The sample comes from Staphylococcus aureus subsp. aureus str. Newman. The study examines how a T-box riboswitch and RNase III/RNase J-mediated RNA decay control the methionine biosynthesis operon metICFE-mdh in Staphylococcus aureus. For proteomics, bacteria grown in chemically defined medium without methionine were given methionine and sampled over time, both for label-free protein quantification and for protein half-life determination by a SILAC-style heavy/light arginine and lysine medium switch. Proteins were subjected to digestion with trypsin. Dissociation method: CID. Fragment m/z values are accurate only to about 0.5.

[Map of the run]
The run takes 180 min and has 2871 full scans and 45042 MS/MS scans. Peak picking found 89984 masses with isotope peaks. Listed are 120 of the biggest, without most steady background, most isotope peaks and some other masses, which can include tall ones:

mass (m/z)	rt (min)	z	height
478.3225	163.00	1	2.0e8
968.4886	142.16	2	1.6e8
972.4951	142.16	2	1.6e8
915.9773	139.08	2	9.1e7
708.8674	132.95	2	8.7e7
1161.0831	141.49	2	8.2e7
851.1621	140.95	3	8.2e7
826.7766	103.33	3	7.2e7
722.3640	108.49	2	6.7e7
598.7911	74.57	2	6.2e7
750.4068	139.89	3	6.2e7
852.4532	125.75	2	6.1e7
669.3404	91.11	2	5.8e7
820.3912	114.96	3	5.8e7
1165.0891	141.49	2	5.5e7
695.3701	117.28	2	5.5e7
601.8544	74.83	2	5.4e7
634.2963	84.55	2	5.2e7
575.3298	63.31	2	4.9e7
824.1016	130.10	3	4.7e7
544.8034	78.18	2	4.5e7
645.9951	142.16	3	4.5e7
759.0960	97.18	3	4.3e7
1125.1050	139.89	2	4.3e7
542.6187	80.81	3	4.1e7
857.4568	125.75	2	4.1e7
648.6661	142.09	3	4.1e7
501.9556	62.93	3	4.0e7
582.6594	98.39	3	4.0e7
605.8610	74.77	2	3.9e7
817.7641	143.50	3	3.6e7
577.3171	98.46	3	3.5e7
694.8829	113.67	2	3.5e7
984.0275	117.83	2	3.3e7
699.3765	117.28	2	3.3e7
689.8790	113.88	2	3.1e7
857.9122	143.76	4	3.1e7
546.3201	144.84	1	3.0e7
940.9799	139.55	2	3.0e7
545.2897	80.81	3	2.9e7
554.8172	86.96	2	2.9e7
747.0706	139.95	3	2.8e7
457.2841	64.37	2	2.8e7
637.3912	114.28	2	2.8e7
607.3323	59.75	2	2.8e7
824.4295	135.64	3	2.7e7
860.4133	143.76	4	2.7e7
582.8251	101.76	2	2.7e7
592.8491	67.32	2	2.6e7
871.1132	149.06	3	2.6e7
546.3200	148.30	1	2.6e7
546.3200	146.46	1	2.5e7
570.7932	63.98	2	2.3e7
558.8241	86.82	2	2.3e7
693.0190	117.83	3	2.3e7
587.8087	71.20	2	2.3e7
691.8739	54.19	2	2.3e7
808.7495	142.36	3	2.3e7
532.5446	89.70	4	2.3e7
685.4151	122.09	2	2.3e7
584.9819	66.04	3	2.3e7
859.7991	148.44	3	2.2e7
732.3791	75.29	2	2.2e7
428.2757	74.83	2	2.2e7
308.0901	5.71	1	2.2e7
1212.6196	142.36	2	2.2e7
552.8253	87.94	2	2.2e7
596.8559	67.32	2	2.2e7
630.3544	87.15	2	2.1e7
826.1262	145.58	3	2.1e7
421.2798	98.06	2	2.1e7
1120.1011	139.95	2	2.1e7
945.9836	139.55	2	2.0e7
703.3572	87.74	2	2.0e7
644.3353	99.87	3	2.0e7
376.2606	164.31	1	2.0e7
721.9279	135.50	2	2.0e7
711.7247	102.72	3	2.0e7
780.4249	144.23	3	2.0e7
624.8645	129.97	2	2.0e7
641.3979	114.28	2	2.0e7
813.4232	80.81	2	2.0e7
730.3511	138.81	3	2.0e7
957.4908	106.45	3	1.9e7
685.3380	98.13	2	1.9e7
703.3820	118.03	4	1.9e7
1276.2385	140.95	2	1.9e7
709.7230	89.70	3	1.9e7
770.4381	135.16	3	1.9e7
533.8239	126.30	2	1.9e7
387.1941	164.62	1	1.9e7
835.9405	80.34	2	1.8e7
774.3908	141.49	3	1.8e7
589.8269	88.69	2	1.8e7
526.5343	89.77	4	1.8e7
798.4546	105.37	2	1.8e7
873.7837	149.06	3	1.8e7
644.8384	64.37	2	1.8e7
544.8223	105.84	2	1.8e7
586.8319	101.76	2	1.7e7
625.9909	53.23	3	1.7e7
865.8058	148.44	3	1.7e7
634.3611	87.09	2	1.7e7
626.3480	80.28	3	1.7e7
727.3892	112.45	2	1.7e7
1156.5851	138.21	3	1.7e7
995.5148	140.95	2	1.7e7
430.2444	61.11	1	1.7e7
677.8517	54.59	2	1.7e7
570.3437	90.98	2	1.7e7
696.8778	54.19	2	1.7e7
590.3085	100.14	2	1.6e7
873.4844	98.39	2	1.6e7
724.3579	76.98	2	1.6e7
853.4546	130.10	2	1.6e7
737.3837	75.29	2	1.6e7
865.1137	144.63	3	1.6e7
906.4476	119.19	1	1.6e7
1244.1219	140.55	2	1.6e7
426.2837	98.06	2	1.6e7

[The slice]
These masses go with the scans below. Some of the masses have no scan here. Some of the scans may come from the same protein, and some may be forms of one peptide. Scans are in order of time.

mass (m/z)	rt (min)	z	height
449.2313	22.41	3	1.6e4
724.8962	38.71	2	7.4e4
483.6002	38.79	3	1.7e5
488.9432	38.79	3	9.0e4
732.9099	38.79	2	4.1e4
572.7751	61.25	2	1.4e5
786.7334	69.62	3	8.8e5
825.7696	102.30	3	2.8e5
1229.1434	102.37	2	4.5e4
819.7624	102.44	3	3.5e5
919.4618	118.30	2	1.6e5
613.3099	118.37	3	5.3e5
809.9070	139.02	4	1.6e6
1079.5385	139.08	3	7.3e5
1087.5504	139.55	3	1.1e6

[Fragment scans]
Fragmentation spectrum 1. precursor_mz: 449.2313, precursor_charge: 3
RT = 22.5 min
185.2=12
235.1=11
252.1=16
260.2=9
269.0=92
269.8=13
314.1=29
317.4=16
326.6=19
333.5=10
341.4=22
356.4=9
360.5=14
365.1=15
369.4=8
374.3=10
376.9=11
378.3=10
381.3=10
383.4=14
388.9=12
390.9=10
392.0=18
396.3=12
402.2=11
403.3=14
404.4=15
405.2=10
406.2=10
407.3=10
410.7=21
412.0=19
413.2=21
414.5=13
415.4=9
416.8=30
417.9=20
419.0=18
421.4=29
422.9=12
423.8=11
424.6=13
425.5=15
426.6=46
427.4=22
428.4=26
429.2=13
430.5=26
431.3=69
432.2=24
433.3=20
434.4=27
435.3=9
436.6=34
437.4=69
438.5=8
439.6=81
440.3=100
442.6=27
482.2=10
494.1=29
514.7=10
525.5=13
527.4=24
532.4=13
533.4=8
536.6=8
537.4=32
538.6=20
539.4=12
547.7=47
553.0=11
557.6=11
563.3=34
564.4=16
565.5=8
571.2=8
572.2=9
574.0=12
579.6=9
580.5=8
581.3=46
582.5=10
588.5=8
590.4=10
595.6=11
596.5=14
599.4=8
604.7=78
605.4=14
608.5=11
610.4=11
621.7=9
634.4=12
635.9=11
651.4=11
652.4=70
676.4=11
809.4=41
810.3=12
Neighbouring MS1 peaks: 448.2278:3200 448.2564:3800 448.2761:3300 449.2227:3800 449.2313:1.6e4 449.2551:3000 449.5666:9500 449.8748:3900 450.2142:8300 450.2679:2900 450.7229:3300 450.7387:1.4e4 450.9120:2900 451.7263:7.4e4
Call: HNIESIDSK(+8.01)ER(+10.01) [near certain, 99%]
Protein: Accessory gene regulator protein A (agrA, P0A0I7)
Fragment ions:
604.7 y10++
652.4 y5
547.7 y9++
426.6 y7++
581.3 b5 or b10++
809.4 b7
537.4 y4
314.1 y2
252.1 b2
383.4 y6++
185.2 y1
810.3 b7 isotope
235.1 b2-NH3

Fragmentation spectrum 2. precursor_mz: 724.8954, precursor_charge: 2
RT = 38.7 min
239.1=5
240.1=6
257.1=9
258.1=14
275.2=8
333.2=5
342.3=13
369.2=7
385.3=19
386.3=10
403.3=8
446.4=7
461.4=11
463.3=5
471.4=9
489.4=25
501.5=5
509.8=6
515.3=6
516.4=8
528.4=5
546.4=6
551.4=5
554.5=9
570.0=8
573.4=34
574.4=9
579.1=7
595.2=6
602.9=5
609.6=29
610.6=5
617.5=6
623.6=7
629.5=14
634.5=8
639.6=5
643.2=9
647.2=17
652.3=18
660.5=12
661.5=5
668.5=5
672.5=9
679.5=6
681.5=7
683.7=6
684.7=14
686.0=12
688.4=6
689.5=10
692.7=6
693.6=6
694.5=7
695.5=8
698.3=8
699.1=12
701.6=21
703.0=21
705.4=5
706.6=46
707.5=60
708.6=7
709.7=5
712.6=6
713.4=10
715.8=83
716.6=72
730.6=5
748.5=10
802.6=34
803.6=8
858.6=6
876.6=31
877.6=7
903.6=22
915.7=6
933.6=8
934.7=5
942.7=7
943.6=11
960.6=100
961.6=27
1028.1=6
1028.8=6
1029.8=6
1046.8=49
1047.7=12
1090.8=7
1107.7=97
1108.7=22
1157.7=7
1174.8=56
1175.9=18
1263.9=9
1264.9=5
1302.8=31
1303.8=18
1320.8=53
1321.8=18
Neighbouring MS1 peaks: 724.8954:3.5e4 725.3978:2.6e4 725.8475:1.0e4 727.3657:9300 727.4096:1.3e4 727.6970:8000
Call: KGGVFGTTQGLQQK [near certain, 99%]
Protein: Pyruvate dehydrogenase E1 component subunit beta (NWMN_1422, A0A0H3KGN6)
Fragment ions:
960.6 y9
1107.7 y10
715.8 precursor-H2O++
1174.8 b12
1320.8 y13
1046.8 b11
573.4 y5
802.6 y7
1302.8 b13
876.6 b9
961.6 y9 isotope
489.4 b5
1108.7 y10 isotope
903.6 y8
701.6 y6
385.3 y3-H2O
1175.9 b12 isotope
1303.8 b13 isotope
1321.8 y13 isotope
629.5 b7-H2O
342.3 b4
1047.7 b11 isotope
943.6 y9-NH3
461.4 a5
748.5 b8
471.4 b5-H2O
554.5 y10++
574.4 y5 isotope
275.2 y2
803.6 y7 isotope
516.4 y4
403.3 y3
933.6 b10
877.6 b9 isotope
1157.7 b12-NH3
546.4 b6
1028.8 b11-H2O
858.6 b9-H2O
915.7 b10-H2O
934.7 b10 isotope
730.6 b8-H2O
528.4 b6-H2O

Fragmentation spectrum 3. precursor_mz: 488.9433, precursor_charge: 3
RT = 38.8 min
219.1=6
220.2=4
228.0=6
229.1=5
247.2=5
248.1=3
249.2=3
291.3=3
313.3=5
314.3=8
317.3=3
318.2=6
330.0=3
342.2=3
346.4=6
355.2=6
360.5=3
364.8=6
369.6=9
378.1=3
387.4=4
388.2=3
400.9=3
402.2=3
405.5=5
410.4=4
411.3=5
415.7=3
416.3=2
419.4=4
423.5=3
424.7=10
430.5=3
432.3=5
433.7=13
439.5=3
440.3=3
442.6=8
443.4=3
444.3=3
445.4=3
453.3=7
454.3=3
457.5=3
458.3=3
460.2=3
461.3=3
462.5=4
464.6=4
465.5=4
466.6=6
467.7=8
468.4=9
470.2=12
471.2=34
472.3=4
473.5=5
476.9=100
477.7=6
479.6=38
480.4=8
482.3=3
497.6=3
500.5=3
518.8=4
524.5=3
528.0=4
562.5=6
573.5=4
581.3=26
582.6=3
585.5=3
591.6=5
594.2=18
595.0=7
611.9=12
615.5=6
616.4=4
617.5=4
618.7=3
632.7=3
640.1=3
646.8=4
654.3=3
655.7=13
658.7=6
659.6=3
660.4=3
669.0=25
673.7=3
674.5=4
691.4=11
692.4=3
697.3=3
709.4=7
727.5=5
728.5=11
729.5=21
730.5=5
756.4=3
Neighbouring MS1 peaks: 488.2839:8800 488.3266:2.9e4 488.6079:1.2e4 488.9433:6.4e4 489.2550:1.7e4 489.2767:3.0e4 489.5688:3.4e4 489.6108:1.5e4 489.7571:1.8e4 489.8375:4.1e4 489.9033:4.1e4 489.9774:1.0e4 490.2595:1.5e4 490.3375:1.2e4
Call: K(+8.01)GGVFGTTQGLQQK(+8.01) [very likely, 95%]
Protein: Pyruvate dehydrogenase E1 component subunit beta (NWMN_1422, A0A0H3KGN6)
Fragment ions:
471.2 b10++
581.3 y5
433.7 b9-H2O++
691.4 y6-H2O
442.6 b9++
709.4 y6
411.3 y3
756.4 b8

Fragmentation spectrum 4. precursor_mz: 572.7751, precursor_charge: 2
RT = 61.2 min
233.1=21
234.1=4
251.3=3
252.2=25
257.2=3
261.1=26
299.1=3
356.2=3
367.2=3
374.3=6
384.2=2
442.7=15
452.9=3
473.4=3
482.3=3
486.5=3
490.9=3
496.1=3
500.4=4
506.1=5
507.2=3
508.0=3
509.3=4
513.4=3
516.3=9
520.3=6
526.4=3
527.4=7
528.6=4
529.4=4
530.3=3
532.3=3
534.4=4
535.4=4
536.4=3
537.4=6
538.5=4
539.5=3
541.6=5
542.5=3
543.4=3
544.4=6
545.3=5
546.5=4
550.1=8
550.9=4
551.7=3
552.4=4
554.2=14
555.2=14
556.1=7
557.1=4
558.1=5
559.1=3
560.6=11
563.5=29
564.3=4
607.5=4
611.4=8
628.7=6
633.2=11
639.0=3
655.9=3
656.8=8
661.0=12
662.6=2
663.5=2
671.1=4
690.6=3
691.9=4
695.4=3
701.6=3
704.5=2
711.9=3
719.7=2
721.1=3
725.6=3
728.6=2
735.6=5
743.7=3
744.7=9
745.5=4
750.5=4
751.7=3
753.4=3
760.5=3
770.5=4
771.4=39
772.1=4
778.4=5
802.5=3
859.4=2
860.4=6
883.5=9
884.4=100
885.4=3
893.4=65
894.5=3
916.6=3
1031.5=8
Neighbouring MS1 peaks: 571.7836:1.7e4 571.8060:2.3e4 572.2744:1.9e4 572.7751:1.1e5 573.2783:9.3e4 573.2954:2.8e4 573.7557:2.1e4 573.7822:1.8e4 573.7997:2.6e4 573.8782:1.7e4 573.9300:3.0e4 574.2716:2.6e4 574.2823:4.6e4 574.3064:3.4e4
Call: IFIC(+57.02)EDDPK(+8.01) [near certain, 99%]
Protein: Accessory gene regulator protein A (agrA, P0A0I7)
Fragment ions:
884.4 y7
893.4 b7
771.4 y6
261.1 b2
252.2 y2
233.1 a2
442.7 y7++
516.3 b4-H2O or y8++
1031.5 y8
611.4 y5
374.3 b3
778.4 b6
534.4 b4
482.3 y4
356.2 b3-H2O
367.2 y3
894.5 b7 isotope
885.4 y7 isotope

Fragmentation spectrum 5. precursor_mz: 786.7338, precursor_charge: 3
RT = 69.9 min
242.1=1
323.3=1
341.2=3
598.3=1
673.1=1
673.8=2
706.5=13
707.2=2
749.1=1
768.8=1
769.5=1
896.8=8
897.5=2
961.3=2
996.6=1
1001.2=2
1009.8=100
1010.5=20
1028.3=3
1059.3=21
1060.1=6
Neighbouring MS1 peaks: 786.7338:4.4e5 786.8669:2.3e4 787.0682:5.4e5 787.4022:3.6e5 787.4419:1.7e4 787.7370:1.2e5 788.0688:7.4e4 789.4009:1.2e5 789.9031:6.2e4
Call: GK(+8.01)FLIQM(+15.99)NGDIDDATFNK(+8.01)YK(+8.01) [toss-up, 45%] / something else [toss-up, 55%]
Protein: Pathogenicity island, lipoprotein (EIH03_12705, Q93CC7), if the peptide is right
Fragment ions:
1009.8 y17++
896.8 y15++
341.2 b3

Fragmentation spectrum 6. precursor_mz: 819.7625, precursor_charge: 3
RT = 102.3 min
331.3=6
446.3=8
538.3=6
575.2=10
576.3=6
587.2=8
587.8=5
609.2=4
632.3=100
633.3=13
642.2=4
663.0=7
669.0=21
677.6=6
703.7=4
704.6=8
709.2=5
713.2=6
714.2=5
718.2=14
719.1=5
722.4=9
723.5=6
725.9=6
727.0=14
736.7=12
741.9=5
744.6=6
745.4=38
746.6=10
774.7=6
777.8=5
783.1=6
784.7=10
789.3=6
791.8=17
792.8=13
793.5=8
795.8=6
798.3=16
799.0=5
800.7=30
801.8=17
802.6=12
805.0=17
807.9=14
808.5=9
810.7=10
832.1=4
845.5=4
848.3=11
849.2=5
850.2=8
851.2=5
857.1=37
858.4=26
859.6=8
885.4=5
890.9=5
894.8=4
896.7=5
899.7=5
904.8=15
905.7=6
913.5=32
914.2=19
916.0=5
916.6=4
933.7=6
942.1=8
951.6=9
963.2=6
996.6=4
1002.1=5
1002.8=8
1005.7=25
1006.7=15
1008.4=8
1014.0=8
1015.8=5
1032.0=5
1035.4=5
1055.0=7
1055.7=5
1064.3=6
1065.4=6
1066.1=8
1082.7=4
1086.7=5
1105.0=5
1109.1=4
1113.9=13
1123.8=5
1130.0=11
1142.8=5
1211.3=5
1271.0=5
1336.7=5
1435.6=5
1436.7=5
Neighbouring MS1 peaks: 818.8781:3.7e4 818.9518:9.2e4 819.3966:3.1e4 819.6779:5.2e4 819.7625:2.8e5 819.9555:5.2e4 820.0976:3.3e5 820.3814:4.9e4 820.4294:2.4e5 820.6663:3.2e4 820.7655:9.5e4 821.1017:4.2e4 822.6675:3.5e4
Call: QAQDLALQQNKDVFILGEDVGR [near certain, 99%]
Protein: Pyruvate dehydrogenase E1 component subunit beta (NWMN_1422, A0A0H3KGN6)
Fragment ions:
632.3 y6
745.4 y7
857.1 b15++
913.5 b16++
800.7 b14++
858.4 y8
1005.7 y9
727.0 b13++
1113.9 b20++
633.3 y6 isotope
1130.0 y20++
575.2 y5
746.6 y7 isotope
951.6 y17++
722.4 b7-H2O or y13-H2O++
446.3 y4
942.1 b17++
331.3 y3
538.3 b5-H2O
916.0 y16++
996.6 b9

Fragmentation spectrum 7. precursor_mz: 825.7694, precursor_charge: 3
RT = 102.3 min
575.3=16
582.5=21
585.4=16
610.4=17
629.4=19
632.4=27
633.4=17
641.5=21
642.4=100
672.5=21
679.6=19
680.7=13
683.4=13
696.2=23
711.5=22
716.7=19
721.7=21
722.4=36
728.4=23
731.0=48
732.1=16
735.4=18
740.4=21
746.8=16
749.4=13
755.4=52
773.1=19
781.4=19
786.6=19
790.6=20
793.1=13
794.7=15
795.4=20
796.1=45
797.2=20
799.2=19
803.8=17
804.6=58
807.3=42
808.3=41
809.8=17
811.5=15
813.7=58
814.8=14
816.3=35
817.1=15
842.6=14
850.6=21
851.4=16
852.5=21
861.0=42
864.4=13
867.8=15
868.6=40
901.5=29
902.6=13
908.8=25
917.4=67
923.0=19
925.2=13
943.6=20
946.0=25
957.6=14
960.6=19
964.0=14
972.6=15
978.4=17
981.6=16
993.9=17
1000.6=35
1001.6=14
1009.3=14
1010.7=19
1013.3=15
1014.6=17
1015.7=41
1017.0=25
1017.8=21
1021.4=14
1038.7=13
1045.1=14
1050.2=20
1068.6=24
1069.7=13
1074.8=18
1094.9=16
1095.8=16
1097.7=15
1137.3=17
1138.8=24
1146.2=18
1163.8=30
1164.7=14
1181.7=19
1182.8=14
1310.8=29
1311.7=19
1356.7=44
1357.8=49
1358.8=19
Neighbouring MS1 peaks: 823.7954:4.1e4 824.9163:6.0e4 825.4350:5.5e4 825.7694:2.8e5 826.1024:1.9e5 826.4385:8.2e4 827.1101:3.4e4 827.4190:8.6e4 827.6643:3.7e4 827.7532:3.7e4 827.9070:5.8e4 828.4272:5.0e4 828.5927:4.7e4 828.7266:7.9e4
Against scan 6, this peptide measures about 18.02 Da heavier. Moved by the same mass, divided by the ion's charge: scan 6's y16++ to 925.2, y17++ to 960.6, y20++ to 1138.8.
Call: QAQDLALQQNK(+8.01)DVFILGEDVGR(+10.01) [near certain, 99%]
Protein: Pyruvate dehydrogenase E1 component subunit beta (NWMN_1422, A0A0H3KGN6)
Fragment ions:
642.4 y6
917.4 b16++
804.6 y14++ or b14++
755.4 y7
731.0 b13++
861.0 b15++
1015.7 y9
868.6 y8 or b8
946.0 b17++
1138.8 y20++
850.6 b8-H2O or y8-H2O
740.4 b7 or y13++
960.6 y17++
1010.7 b18++
1146.2 b21++
1074.8 y19++
610.4 b6-NH3
585.4 y5
1097.7 y10-NH3
683.4 y12++
925.2 y16++

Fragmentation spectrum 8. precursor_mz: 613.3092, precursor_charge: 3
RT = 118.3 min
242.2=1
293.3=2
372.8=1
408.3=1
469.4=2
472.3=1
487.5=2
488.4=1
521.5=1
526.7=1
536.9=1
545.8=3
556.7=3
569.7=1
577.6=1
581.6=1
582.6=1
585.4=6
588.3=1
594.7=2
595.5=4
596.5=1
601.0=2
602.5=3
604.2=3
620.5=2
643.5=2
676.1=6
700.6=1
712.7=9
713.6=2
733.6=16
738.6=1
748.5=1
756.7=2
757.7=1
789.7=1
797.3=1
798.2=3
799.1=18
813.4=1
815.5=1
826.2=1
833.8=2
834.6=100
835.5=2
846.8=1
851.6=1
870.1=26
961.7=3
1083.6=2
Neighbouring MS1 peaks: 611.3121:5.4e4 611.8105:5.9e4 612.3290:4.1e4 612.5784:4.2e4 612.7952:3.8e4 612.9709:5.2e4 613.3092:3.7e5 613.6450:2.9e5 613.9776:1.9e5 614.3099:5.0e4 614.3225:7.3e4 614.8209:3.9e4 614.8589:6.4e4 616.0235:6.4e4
Call: VAAMDFIFKDDPAELR [near certain, 99%]
Protein: Accessory gene regulator protein A (agrA, P0A0I7)
Fragment ions:
834.6 y14++
870.1 y15++
799.1 y13++
733.6 y12++
585.4 y5
545.8 y9++
602.5 y10++
556.7 y14+++

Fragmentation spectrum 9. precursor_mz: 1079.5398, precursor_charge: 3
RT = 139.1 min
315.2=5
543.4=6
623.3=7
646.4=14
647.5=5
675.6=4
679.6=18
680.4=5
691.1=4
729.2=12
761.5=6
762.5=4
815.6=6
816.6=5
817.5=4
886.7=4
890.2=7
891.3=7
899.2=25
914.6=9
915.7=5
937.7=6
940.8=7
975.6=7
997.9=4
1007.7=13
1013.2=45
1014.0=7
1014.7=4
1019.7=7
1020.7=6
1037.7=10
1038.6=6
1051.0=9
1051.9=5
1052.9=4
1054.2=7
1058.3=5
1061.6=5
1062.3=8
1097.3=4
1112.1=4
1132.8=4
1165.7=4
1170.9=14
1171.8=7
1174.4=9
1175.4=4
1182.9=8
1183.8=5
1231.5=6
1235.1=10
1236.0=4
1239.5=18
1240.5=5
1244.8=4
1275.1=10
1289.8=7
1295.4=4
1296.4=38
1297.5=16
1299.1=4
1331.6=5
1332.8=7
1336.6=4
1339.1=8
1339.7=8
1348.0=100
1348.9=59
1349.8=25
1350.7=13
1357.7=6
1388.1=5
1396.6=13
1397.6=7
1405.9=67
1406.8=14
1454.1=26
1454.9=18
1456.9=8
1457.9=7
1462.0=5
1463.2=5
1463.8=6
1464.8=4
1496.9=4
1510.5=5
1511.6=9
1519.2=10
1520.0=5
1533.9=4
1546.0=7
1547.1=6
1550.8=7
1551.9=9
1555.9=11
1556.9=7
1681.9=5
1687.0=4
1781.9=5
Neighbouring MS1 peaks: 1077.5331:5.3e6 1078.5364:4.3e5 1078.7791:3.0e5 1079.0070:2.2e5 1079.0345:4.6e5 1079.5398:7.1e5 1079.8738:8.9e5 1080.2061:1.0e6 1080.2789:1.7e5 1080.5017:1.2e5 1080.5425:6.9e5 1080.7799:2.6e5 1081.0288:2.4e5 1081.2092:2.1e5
Call: SINIDPEKFAELVVMSNPSKFEDAEDIAK [near certain, 99%]
Protein: Uncharacterized protein (NWMN_1196, A0A0H3KG60)
Fragment ions:
1348.0 y24++
1013.2 y27+++
1296.4 b23++
1454.1 b26++
899.2 y24+++
679.6 b12++
1170.9 y21++
646.4 y6
1396.6 b25++ or y25-H2O++
729.2 b13++
1555.9 b14
1235.1 y22++
1519.2 y27++
1037.7 y9
1051.0 y28+++
1174.4 b21++
1456.9 b13
1457.9 b13 isotope
1550.8 y14
1556.9 b14 isotope
940.8 y17++
1546.0 b28++
1038.6 y9 isotope
1463.8 y13
761.5 y7
543.4 b5
1357.7 b12
1681.9 y15
1462.0 y26++
647.5 y6 isotope
315.2 b3
1061.6 y19++
1244.8 b11
1464.8 y13 isotope
1687.0 b15
1165.7 y10
1097.3 y20++

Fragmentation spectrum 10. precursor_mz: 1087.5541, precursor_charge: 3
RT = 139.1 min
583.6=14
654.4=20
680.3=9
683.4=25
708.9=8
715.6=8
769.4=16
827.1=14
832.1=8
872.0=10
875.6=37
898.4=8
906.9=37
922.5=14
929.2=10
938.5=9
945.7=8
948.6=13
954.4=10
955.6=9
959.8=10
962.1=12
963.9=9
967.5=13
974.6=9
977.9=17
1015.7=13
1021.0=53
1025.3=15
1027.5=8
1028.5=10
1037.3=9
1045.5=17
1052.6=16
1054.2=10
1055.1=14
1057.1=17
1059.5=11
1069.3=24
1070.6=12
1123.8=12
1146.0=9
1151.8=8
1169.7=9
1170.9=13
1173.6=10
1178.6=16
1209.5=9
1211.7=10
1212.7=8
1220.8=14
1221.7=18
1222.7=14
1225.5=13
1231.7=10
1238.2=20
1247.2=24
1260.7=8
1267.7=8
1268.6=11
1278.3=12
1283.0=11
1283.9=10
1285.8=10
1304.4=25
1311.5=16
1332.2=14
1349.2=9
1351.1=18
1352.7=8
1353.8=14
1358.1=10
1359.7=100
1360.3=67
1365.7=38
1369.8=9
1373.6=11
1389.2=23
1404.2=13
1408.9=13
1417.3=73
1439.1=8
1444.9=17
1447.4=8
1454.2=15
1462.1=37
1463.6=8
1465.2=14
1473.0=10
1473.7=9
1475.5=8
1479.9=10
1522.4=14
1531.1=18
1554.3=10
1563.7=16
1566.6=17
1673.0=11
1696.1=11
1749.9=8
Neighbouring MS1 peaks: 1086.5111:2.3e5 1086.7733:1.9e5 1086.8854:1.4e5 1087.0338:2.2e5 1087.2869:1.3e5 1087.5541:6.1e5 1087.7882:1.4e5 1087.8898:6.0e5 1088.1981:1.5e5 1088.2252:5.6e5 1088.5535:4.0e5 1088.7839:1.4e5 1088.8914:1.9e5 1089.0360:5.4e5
Relative to scan 9, this peptide measures about 24.04 Da heavier. Shifted by that mass, divided by the ion's charge: scan 9's y24++ to 1359.7, y24+++ to 906.9, y27+++ to 1021.0.
Call: SINIDPEK(+8.01)FAELVVMSNPSK(+8.01)FEDAEDIAK(+8.01) [near certain, 99%]
Protein: Uncharacterized protein (NWMN_1196, A0A0H3KG60)
Fragment ions:
1359.7 y24++
1417.3 y25++
1021.0 y27+++
1365.7 y12 or b12
1462.1 b26++
906.9 y24+++
1304.4 b23++
683.4 b12++ or y12++
654.4 y6
1045.5 y9
1178.6 y21++
1052.6 b9
769.4 y7 or b7
1404.2 b25++
948.6 y17++ or b17++
1268.6 y11
1028.5 y9-NH3
898.4 y8
1027.5 y9-H2O

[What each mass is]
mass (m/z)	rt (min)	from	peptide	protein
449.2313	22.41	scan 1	HNIESIDSK(+8.01)ER(+10.01)	agrA
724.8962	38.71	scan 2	KGGVFGTTQGLQQK	Pyruvate dehydrogenase E1 component subunit beta (A0A0H3KGN6)
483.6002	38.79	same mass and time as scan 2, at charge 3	KGGVFGTTQGLQQK	Pyruvate dehydrogenase E1 component subunit beta (A0A0H3KGN6)
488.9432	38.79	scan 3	K(+8.01)GGVFGTTQGLQQK(+8.01)	Pyruvate dehydrogenase E1 component subunit beta (A0A0H3KGN6)
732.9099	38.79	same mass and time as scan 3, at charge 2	K(+8.01)GGVFGTTQGLQQK(+8.01)	Pyruvate dehydrogenase E1 component subunit beta (A0A0H3KGN6)
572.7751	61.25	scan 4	IFIC(+57.02)EDDPK(+8.01)	agrA
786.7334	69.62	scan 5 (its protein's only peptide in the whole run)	GK(+8.01)FLIQM(+15.99)NGDIDDATFNK(+8.01)YK(+8.01) (only a guess)	Pathogenicity island, lipoprotein (Q93CC7), if the peptide is right (rests on one peptide)
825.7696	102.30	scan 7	QAQDLALQQNK(+8.01)DVFILGEDVGR(+10.01)	Pyruvate dehydrogenase E1 component subunit beta (A0A0H3KGN6)
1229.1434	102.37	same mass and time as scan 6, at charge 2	QAQDLALQQNKDVFILGEDVGR	Pyruvate dehydrogenase E1 component subunit beta (A0A0H3KGN6)
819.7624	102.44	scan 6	QAQDLALQQNKDVFILGEDVGR	Pyruvate dehydrogenase E1 component subunit beta (A0A0H3KGN6)
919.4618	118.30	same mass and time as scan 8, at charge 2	VAAMDFIFKDDPAELR	agrA
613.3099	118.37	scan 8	VAAMDFIFKDDPAELR	agrA
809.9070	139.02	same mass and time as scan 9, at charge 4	SINIDPEKFAELVVMSNPSKFEDAEDIAK	Uncharacterized protein (A0A0H3KG60)
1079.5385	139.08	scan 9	SINIDPEKFAELVVMSNPSKFEDAEDIAK	Uncharacterized protein (A0A0H3KG60)
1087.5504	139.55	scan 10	SINIDPEK(+8.01)FAELVVMSNPSK(+8.01)FEDAEDIAK(+8.01)	Uncharacterized protein (A0A0H3KG60)

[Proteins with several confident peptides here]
- Scans 1, 4 and 8: 3 peptides of Accessory gene regulator protein A (agrA, P0A0I7). These scans cover residues 3-11, 102-117 and 208-218 of its 238 residues.
- Scans 2, 3, 6 and 7: 2 peptides of Pyruvate dehydrogenase E1 component subunit beta (NWMN_1422, A0A0H3KGN6). These scans cover residues 12-47 of its 327 residues.